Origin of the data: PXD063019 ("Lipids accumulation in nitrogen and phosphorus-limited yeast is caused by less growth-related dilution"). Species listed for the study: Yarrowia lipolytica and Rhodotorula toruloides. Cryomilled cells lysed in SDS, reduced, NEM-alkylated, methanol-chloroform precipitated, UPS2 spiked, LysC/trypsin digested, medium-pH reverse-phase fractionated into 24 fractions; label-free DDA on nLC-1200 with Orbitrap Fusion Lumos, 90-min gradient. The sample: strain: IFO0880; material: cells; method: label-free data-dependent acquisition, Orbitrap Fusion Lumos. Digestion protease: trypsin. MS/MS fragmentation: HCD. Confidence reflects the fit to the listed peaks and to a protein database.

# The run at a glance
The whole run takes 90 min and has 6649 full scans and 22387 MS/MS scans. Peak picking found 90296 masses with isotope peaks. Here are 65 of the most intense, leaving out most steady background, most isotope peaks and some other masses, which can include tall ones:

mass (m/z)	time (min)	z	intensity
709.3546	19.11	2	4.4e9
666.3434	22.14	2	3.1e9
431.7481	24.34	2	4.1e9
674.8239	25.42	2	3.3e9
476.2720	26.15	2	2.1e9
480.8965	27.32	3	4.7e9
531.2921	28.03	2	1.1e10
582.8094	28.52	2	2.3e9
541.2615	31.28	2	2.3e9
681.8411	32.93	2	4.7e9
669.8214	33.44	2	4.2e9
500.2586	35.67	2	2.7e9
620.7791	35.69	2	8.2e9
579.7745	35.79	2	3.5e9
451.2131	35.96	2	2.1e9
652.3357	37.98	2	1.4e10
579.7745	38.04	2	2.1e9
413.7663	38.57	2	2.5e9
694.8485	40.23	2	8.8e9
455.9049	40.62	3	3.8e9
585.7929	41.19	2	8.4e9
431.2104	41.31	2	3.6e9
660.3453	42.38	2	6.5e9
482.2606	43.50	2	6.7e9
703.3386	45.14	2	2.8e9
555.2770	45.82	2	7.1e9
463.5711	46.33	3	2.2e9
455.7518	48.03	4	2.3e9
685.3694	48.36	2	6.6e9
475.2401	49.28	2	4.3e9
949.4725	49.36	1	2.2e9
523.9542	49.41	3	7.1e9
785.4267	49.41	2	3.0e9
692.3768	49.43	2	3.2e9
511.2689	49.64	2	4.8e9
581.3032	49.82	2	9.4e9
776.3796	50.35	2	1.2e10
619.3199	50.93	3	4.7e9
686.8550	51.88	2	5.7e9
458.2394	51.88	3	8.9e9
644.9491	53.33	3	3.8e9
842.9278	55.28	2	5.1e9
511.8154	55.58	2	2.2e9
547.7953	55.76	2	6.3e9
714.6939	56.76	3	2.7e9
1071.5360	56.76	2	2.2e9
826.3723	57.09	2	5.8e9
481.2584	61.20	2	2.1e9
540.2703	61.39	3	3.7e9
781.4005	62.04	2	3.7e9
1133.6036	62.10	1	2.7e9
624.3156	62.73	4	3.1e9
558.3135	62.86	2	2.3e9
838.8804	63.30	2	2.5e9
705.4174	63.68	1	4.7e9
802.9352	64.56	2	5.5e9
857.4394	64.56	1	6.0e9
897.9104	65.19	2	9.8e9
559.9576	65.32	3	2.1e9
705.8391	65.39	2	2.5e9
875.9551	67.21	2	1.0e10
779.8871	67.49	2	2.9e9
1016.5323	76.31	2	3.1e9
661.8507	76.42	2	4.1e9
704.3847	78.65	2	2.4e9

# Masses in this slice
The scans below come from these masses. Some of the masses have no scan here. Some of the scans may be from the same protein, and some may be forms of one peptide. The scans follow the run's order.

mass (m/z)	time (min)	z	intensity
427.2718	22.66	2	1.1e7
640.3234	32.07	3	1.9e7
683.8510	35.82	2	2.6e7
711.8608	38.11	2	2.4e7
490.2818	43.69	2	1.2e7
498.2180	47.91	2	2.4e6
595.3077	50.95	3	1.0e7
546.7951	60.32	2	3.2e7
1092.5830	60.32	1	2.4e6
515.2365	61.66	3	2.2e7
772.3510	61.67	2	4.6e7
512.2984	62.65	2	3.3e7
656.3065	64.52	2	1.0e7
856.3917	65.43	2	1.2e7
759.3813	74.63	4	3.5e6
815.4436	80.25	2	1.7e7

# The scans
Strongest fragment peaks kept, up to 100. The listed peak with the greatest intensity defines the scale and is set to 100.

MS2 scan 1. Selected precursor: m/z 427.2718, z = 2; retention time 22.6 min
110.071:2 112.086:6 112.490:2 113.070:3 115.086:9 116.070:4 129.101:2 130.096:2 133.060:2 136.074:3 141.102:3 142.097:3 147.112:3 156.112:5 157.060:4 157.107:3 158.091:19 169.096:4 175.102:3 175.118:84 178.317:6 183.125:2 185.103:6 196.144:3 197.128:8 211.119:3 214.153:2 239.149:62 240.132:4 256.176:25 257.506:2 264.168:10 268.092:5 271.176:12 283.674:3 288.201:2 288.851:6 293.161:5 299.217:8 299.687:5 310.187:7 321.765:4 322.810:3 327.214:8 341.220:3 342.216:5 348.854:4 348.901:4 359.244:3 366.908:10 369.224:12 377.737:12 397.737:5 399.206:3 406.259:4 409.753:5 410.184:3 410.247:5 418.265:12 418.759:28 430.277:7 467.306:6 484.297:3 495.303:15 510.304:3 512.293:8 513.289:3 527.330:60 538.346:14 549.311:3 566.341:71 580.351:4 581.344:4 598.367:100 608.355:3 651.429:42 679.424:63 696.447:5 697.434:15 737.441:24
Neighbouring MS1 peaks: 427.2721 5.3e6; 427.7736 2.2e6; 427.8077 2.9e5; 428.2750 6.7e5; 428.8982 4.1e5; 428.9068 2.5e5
Peak annotations:
598.367	y(6)+
175.118	y(1)+
566.341	b(6)+
679.424	b(7)+
239.149	b(2)-NH3+
527.330	y(5)+
651.429	a(7)+
418.759	prec-NH3++
256.176	b(2)+
737.441	y(7)-NH3+
158.091	y(1)-NH3+
495.303	b(5)+
538.346	a(6)+
418.265	prec-H2O++
271.176	y(2)-NH3+
369.224	y(7)-NH3++
377.737	y(7)++
264.168	y(5)++
327.214	b(3)+
299.217	a(3)+
430.277	y(4)+
310.187	b(3)-NH3+
467.306	a(5)+
112.086	imm. R-NH3
299.687	y(6)++
342.216	y(3)-NH3+
169.096	int. AP
406.259	b(4)-H2O+
240.132	int. APA
581.344	y(6)-NH3+
157.107	y(1)-H2O+
283.674	b(6)++
510.304	y(5)-NH3+
359.244	y(3)+
549.311	b(6)-NH3+
141.102	int. AP-CO
288.201	y(2)+
ID: VRAPAALR
Confidence: 0.99
Source protein: Proteophosphoglycan ppg4 (FGENESH: predicted gene_2.182, A0A0K3C925)

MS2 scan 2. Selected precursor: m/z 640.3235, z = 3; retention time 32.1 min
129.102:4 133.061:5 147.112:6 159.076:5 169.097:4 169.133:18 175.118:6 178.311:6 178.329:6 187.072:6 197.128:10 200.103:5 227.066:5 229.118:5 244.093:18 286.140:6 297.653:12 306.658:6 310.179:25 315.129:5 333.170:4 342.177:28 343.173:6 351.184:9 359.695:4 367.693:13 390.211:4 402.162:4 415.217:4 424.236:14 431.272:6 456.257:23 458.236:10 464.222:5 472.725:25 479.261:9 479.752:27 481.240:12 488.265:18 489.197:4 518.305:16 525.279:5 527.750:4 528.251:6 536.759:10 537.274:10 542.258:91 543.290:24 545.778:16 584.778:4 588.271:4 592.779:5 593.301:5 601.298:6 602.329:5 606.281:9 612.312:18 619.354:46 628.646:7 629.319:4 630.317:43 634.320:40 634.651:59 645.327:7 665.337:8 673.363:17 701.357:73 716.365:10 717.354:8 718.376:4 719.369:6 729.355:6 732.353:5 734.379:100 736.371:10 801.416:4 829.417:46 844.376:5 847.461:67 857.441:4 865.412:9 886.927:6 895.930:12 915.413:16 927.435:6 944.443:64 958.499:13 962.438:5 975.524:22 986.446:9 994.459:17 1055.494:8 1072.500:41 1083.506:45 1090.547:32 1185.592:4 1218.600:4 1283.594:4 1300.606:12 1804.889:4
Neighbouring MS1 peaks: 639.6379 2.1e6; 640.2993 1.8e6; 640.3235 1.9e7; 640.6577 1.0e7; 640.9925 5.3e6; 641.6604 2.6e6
Peak annotations:
734.379	y(6)+
701.357	b(7)+
847.461	y(7)+
944.443	b(9)+
634.651	prec-NH3+++
619.354	y(5)+
829.417	b(8)+
630.317	b(6)+
1072.500	b(10)+
634.320	prec-H2O+++
1090.547	y(9)+
342.177	b(7)-H2O++
479.752	y(8)-NH3++
310.179	y(5)++
472.725	b(9)++
543.290	b(5)+
456.257	b(4)+
975.524	y(8)+
244.093	int. QD
612.312	b(6)-H2O+
488.265	y(8)++
673.363	a(7)+
518.305	y(4)+
545.778	y(9)++
424.236	y(7)++
958.499	y(8)-NH3+
367.693	y(6)++
1300.606	b(12)+
716.365	y(6)-H2O+
536.759	b(10)++
351.184	b(7)++
479.261	y(8)-H2O++
717.354	y(6)-NH3+
645.327	y(11)++
886.927	b(16)++
343.173	b(3)+
306.658	b(6)-H2O++
601.298	y(10)-NH3++
187.072	int. DA
431.272	y(3)+
147.112	y(1)+
229.118	int. LD
732.353	y(13)++
593.301	b(11)++
602.329	y(5)-NH3+
159.076	int. SA
525.279	b(5)-H2O+
315.129	int. AQD
200.103	int. AQ
1218.600	y(10)+
1185.592	b(11)+
584.778	b(11)-NH3++
402.162	int. SAQD
1283.594	b(12)-NH3+
129.102	y(1)-H2O+
527.750	b(10)-H2O++
415.217	b(8)++
ID: RDALSSAQDQLDTSQRK
Confidence: 0.99
Source protein: Structural maintenance of chromosomes protein (FGENESH: predicted gene_18.26, A0A0K3CPF8)

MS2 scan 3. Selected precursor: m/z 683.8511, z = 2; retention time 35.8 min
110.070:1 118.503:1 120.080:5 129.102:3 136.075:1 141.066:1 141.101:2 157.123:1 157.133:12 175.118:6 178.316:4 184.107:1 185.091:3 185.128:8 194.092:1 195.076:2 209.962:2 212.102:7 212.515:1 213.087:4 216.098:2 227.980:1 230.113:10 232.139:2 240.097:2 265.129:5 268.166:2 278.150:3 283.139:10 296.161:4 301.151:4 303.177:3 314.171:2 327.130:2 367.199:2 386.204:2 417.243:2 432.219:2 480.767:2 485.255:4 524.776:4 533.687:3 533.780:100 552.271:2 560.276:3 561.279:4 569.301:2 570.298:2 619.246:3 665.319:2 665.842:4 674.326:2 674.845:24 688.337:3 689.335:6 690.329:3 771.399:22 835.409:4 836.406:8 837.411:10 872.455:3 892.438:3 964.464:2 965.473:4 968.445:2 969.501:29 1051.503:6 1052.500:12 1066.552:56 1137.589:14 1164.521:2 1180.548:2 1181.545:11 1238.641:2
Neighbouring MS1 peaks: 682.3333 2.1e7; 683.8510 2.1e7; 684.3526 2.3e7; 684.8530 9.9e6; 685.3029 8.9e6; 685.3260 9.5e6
Peak annotations:
533.780	y(9)++
1066.552	y(9)+
969.501	y(8)+
674.845	prec-H2O++
771.399	y(6)+
1137.589	y(10)+
230.113	b(2)+
283.139	b(3)-H2O+
212.102	b(2)-H2O+
175.118	y(1)+
524.776	y(9)-H2O++
301.151	b(3)+
296.161	int. PPT
213.087	b(2)-NH3+
485.255	y(8)++
278.150	int. PPT-H2O
872.455	y(7)+
569.301	y(10)++
386.204	y(6)++
1238.641	y(11)+
417.243	y(3)+
367.199	int. TAPP
ID: QTAPPTPQEIER
Confidence: 0.99
Source protein: BY PROTMAP: gi|342319120|gb|EGU11071.1| PH domain-containing protein [Rhodotorula glutinis ATCC 204091] (FGENESH: predicted gene_3.80, A0A0K3CA95)

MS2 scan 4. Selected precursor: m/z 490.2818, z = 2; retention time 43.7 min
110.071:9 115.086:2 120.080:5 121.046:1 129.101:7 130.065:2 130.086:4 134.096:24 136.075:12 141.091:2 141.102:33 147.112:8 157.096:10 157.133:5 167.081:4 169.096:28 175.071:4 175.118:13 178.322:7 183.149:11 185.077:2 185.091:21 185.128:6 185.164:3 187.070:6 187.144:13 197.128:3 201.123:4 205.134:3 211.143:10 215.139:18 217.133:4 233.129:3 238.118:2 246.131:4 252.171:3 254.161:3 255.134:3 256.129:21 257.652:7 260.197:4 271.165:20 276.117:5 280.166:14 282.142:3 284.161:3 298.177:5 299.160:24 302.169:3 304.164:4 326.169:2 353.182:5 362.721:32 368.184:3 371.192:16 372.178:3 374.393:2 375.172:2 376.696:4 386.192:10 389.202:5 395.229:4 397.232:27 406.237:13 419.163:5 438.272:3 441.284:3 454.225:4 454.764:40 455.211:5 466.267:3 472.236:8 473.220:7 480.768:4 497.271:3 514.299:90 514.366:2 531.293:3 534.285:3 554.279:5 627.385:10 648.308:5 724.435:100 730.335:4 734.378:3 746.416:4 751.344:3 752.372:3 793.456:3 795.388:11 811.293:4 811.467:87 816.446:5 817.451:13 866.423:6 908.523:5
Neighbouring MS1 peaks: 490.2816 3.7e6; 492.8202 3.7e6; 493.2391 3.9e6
Peak annotations:
724.435	y(6)+
514.299	y(4)+
811.467	y(7)+
454.764	y(8)++
141.102	a(2)+
362.721	y(6)++
169.096	b(2)+
397.232	y(7)-H2O++
185.091	int. PS
256.129	b(3)+
280.166	int. SPI-H2O
406.237	y(7)++
175.118	y(1)+
183.149	int. PI-CO
157.096	int. PS-CO
627.385	y(5)+
211.143	int. PI
257.652	y(4)++
353.182	b(4)+
298.177	int. SPI
908.523	y(8)+
395.229	int. PSPI
304.164	y(2)+
167.081	int. PS-H2O
438.272	a(5)+
466.267	b(5)+
793.456	y(7)-H2O+
497.271	y(4)-NH3+
238.118	b(3)-H2O+
ID: APSPIPIER
Confidence: 0.99
Source protein: Rad51-associated protein Brh2 (FGENESH: predicted gene_1.632, A0A0K3CCB5)

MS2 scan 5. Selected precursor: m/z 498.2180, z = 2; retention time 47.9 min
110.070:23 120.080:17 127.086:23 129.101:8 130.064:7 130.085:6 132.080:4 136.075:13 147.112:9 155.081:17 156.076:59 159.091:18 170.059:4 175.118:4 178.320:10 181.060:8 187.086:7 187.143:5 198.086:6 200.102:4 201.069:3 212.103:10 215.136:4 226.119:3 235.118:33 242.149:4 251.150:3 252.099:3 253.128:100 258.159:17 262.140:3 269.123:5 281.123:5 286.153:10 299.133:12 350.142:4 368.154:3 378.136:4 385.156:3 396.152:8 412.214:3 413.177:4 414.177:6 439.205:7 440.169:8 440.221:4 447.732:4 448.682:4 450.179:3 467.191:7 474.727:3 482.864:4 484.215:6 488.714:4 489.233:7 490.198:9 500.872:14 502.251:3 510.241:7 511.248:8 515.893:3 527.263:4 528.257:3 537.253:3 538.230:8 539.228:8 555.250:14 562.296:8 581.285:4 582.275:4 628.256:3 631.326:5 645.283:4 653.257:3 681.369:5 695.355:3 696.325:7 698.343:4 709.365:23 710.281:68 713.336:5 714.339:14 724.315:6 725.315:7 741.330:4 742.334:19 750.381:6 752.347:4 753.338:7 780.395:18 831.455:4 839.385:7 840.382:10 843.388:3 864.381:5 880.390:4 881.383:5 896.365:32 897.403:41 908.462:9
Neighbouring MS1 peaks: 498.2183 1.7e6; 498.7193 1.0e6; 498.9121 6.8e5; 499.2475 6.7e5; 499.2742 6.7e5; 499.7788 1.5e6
Peak annotations: nothing assigned
ID: no confident match

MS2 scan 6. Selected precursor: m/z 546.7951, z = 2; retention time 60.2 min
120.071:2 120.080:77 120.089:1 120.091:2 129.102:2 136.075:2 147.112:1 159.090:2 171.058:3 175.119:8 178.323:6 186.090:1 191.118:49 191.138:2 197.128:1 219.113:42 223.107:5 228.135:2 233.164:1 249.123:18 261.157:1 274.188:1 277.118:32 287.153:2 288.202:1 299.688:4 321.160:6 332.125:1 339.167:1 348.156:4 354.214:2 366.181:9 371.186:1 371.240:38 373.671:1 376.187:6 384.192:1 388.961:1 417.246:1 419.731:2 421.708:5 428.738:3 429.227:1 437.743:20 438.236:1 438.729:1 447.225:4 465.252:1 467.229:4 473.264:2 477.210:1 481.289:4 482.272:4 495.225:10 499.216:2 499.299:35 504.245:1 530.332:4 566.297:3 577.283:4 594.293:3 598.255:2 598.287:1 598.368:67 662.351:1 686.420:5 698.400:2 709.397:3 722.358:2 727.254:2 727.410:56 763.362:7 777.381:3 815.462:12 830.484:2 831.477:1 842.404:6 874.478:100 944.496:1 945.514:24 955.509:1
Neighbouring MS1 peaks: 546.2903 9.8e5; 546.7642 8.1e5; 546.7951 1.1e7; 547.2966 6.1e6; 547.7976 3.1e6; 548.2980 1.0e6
Peak annotations:
874.478	y(7)+
120.080	imm. F
598.368	y(5)+
727.410	y(6)+
191.118	a(2)+
219.113	b(2)+
371.240	y(3)+
499.299	y(4)+
277.118	int. FE
945.514	y(8)+
437.743	y(7)++
249.123	int. FE-CO
495.225	b(4)+
366.181	b(3)+
175.119	y(1)+
376.187	int. FEV
481.289	y(4)-H2O+
299.688	y(5)++
482.272	y(4)-NH3+
467.229	a(4)+
348.156	int. AFE
447.225	int. AFEV
594.293	b(5)+
709.397	y(6)-H2O+
428.738	y(7)-H2O++
566.297	a(5)+
354.214	y(3)-NH3+
473.264	y(8)++
228.135	int. VQ
722.358	b(6)+
504.245	int. FEVQ
477.210	b(4)-H2O+
274.188	y(2)+
197.128	int. PV
429.227	y(7)-NH3++
ID: FAFEVQPVR
Confidence: 0.99
Source protein: Proteophosphoglycan ppg4 (FGENESH: predicted gene_2.182, A0A0K3C925)

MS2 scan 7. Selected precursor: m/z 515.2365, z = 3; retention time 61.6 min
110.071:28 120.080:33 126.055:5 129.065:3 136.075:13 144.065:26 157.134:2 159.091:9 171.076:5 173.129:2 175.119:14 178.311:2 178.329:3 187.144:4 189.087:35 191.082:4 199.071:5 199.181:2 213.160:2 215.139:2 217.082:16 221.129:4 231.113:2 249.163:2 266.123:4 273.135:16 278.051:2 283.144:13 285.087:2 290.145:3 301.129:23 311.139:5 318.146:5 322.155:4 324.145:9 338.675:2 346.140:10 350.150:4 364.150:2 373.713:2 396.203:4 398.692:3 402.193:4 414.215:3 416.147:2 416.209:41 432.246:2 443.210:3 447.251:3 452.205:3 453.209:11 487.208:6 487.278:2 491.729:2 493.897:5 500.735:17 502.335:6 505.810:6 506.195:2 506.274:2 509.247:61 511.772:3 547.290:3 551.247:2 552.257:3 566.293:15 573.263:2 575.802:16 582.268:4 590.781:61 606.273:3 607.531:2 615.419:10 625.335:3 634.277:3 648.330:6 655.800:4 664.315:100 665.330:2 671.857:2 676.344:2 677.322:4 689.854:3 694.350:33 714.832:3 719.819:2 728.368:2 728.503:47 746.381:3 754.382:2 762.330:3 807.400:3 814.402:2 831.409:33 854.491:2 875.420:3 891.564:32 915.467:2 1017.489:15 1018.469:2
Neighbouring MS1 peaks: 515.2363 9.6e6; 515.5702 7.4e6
Peak annotations:
664.315	y(9)++
509.247	y(7)++
590.781	y(8)++
416.209	y(6)++
189.087	a(2)+
831.409	y(6)+
120.080	imm. F
694.350	y(5)+
110.071	imm. H
500.735	y(7)-NH3++
217.082	b(2)+
566.293	y(4)+
1017.489	y(7)+
175.119	y(1)+
283.144	int. FY-CO
136.075	imm. Y
453.209	y(3)+
346.140	b(3)-H2O+
159.091	imm. W
324.145	int. WH
487.208	int. YWH
311.139	int. FY
199.071	b(2)-H2O+
322.155	int. YW-CO
677.322	y(5)-NH3+
655.800	y(9)-NH3++
582.268	y(8)-NH3++
266.123	int. HQ
350.150	int. YW
634.277	int. FYWH
452.205	int. WHQ
443.210	y(9)+++
714.832	y(10)++
290.145	y(2)+
338.675	y(5)-H2O++
676.344	y(5)-H2O+
364.150	b(3)+
ID: DTFYWHQLYDR
Confidence: 0.99
Source protein: Proteophosphoglycan ppg4 (FGENESH: predicted gene_2.182, A0A0K3C925)

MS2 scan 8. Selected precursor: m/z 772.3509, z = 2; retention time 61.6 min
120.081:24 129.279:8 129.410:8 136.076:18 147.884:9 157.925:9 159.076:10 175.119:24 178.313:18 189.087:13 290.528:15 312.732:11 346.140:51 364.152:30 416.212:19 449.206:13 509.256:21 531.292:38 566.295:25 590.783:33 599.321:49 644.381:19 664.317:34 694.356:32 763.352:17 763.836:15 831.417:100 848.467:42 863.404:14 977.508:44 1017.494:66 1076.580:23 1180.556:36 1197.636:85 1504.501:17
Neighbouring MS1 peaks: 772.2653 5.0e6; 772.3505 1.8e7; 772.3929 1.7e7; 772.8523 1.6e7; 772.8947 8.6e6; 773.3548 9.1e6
The same neutral mass as scan 7, at another charge and at about the same time. Recurring here: that scan's y(4)+, y(5)+, y(6)+, y(6)++, y(7)+, y(7)++, y(8)++ and y(9)++.
Peak annotations:
831.417	y(6)+
1017.494	y(7)+
346.140	b(3)-H2O+
1180.556	y(8)+
664.317	y(9)++
590.783	y(8)++
694.356	y(5)+
364.152	b(3)+
566.295	y(4)+
175.119	y(1)+
120.081	imm. F
509.256	y(7)++
416.212	y(6)++
136.076	imm. Y
763.352	prec-H2O++
763.836	prec-NH3++
189.087	a(2)+
ID: DTFYWHQLYDR
Confidence: 0.99
Source protein: Proteophosphoglycan ppg4 (FGENESH: predicted gene_2.182, A0A0K3C925)

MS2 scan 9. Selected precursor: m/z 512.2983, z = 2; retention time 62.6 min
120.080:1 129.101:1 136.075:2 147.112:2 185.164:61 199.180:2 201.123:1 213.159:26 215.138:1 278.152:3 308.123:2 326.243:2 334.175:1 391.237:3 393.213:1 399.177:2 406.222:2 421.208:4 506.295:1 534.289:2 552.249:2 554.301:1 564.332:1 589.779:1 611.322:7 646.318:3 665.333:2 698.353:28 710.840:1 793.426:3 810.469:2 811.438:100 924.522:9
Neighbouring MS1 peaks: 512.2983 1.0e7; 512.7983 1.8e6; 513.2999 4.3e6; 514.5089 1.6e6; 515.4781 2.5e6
Peak annotations:
811.438	y(7)+
185.164	a(2)+
698.353	y(6)+
213.159	b(2)+
924.522	y(8)+
611.322	y(5)+
421.208	int. LSGY
278.152	y(2)+
391.237	y(3)+
793.426	y(7)-H2O+
326.243	b(3)+
308.123	int. SGY
406.222	y(7)++
147.112	y(1)+
136.075	imm. Y
129.101	y(1)-H2O+
334.175	int. GYL
201.123	int. LS
554.301	y(4)+
ID: VILSGYLMK
Confidence: 0.99
Source protein: BY PROTMAP: gi|342319120|gb|EGU11071.1| PH domain-containing protein [Rhodotorula glutinis ATCC 204091] (FGENESH: predicted gene_3.80, A0A0K3CA95)

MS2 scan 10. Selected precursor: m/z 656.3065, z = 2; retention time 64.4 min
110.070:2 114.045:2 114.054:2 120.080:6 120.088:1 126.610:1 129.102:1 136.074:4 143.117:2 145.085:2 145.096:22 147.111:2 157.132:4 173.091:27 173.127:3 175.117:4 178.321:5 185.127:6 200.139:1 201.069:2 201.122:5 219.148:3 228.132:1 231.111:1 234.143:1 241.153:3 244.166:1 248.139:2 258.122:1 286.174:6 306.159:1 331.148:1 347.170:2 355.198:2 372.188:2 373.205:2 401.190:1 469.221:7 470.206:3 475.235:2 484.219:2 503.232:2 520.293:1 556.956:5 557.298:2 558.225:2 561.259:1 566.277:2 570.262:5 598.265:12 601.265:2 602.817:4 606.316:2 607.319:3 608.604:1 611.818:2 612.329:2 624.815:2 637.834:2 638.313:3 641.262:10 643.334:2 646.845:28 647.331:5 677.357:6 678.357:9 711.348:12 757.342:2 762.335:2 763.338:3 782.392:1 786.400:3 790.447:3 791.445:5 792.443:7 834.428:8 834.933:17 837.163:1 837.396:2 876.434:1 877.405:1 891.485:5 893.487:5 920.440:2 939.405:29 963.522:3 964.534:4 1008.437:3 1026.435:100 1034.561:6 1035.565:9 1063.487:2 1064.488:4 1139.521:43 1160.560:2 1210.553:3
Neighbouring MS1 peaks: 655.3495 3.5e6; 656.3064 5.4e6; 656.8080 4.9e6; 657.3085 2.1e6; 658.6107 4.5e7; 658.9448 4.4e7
Peak annotations:
1026.435	y(7)+
1139.521	y(8)+
939.405	y(6)+
173.091	b(2)+
145.096	a(2)+
711.348	y(5)+
598.265	y(4)+
469.221	y(3)+
185.127	int. AI
286.174	b(3)+
570.262	y(8)++
201.122	int. IS
175.117	y(1)+
157.132	int. AI-CO
136.074	imm. Y
173.127	int. IS-CO
470.206	y(6)++
1210.553	y(9)+
1008.437	y(7)-H2O+
355.198	b(4)-H2O+
373.205	b(4)+
347.170	y(5)-H2O++
558.225	int. SC(nem)IE
601.265	b(5)+
561.259	y(8)-H2O++
306.159	y(2)+
ID: TAISC(nem)IEYMR
Confidence: 0.99
Source protein: Structural maintenance of chromosomes protein (FGENESH: predicted gene_18.26, A0A0K3CPF8)

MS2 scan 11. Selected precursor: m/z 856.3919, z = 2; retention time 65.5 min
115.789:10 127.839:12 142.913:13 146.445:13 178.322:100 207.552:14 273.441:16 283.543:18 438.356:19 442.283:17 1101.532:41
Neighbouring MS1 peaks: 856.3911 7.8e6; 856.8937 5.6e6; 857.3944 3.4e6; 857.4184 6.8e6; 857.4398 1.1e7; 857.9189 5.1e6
Peak annotations:
1101.532	y(9)+
ID: TSMYQTC(nem)GVDVLNR
Confidence: 0.60
Source protein: Proteophosphoglycan ppg4 (FGENESH: predicted gene_2.182, A0A0K3C925), if the peptide is right

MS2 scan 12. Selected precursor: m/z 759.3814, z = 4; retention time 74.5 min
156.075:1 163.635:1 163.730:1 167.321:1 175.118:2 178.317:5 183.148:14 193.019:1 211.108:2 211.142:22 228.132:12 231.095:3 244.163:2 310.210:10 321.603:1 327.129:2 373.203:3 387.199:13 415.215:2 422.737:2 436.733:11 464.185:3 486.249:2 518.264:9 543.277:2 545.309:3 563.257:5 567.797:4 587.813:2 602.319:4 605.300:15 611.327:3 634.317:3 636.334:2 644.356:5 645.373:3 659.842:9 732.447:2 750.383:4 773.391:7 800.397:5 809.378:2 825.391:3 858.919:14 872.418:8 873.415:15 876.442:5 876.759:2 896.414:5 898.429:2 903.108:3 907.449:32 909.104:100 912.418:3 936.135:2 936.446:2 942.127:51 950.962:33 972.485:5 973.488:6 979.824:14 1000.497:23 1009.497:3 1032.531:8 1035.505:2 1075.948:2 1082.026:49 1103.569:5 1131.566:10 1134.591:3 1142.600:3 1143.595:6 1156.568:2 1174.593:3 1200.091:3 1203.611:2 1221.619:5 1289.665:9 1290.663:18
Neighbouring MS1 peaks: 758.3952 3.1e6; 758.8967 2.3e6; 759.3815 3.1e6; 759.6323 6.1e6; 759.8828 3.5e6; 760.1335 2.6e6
Peak annotations:
909.104	y(23)+++
942.127	y(24)+++
1082.026	y(18)++
950.962	y(16)++
907.449	y(15)++
1000.497	y(17)++
211.142	b(2)+
605.300	y(15)+++
858.919	b(15)++
183.148	a(2)+
979.824	y(25)+++
387.199	b(7)++
436.733	b(8)++
310.210	b(3)+
1131.566	y(19)++
659.842	b(12)++
518.264	b(9)++
773.391	b(7)+
563.257	int. PNDHV
800.397	y(20)+++
1221.619	b(11)+
602.319	y(10)++
567.797	b(10)++
464.185	int. PNDH
1200.091	y(20)++
634.317	y(16)+++
1134.591	b(10)+
636.334	b(6)+
898.429	y(15)-H2O++
327.129	int. PND
876.759	y(22)+++
1203.611	b(11)-H2O+
175.118	y(1)+
732.447	y(6)+
422.737	y(7)-NH3++
ID: PLVPNDHVYVSPPWDDREGEPYLIAR
Confidence: 0.99
Source protein: Proteophosphoglycan ppg4 (FGENESH: predicted gene_2.182, A0A0K3C925)

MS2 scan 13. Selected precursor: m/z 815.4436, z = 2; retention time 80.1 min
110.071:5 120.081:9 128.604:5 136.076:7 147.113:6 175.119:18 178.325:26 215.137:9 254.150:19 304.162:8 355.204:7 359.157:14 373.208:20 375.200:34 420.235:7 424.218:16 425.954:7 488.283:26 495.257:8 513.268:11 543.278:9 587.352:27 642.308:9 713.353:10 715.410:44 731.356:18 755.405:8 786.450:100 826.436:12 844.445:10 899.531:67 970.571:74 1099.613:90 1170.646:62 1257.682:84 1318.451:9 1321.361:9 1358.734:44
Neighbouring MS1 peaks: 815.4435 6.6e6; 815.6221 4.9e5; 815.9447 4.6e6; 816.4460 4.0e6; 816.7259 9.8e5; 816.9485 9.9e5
Peak annotations:
786.450	y(7)+
1099.613	y(10)+
1257.682	y(12)+
970.571	y(9)+
899.531	y(8)+
1170.646	y(11)+
715.410	y(6)+
1358.734	y(13)+
375.200	y(3)+
587.352	y(5)+
488.283	y(4)+
373.208	b(4)+
254.150	b(3)-H2O+
175.119	y(1)+
731.356	b(8)+
359.157	int. SAEA
826.436	b(9)-H2O+
513.268	b(6)-H2O+
844.445	b(9)+
713.353	b(8)-H2O+
642.308	b(7)-H2O+
215.137	int. IT
304.162	y(2)+
ID: ASITSAEALAQVLAER
Confidence: 0.99
Source protein: Protein kinase-like domain-containing protein (AAT19DRAFT_12236, A0A2T0AFN6)

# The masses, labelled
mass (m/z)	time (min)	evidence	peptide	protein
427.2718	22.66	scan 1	VRAPAALR	Proteophosphoglycan ppg4 (A0A0K3C925)
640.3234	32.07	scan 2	RDALSSAQDQLDTSQRK	Structural maintenance of chromosomes protein (A0A0K3CPF8)
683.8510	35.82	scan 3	QTAPPTPQEIER	BY PROTMAP: gi|342319120|gb|EGU11071.1| PH domain-containing protein [Rhodotorula glutinis ATCC 204091] (A0A0K3CA95)
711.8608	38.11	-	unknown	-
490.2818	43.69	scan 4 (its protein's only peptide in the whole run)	APSPIPIER	Rad51-associated protein Brh2 (A0A0K3CCB5) (rests on one peptide)
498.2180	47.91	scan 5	unknown	-
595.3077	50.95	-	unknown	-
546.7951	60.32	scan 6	FAFEVQPVR	Proteophosphoglycan ppg4 (A0A0K3C925)
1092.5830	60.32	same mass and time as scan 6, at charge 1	FAFEVQPVR	Proteophosphoglycan ppg4 (A0A0K3C925)
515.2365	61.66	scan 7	DTFYWHQLYDR	Proteophosphoglycan ppg4 (A0A0K3C925)
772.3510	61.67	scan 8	DTFYWHQLYDR	Proteophosphoglycan ppg4 (A0A0K3C925)
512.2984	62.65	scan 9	VILSGYLMK	BY PROTMAP: gi|342319120|gb|EGU11071.1| PH domain-containing protein [Rhodotorula glutinis ATCC 204091] (A0A0K3CA95)
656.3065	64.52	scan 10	TAISC(nem)IEYMR	Structural maintenance of chromosomes protein (A0A0K3CPF8)
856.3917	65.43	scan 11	TSMYQTC(nem)GVDVLNR (uncertain)	Proteophosphoglycan ppg4 (A0A0K3C925), if the peptide is right
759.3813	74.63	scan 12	PLVPNDHVYVSPPWDDREGEPYLIAR	Proteophosphoglycan ppg4 (A0A0K3C925)
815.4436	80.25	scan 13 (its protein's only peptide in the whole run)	ASITSAEALAQVLAER	Protein kinase-like domain-containing protein (A0A2T0AFN6) (rests on one peptide)

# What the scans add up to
- Scans 1, 6, 7, 8 and 12: 4 peptides of Proteophosphoglycan ppg4 (FGENESH: predicted gene_2.182, A0A0K3C925). These scans cover residues 21-46, 139-149, 852-860 and 1308-1315 of its 1787 residues. Scan 11 may belong here too.
- Scans 2 and 10: 2 peptides of Structural maintenance of chromosomes protein (FGENESH: predicted gene_18.26, A0A0K3CPF8). These scans cover residues 445-461 and 592-601 of its 1264 residues.
- Scans 3 and 9: 2 peptides of BY PROTMAP: gi|342319120|gb|EGU11071.1| PH domain-containing protein [Rhodotorula glutinis ATCC 204091] (FGENESH: predicted gene_3.80, A0A0K3CA95). These scans cover residues 56-67 and 569-577 of its 1185 residues.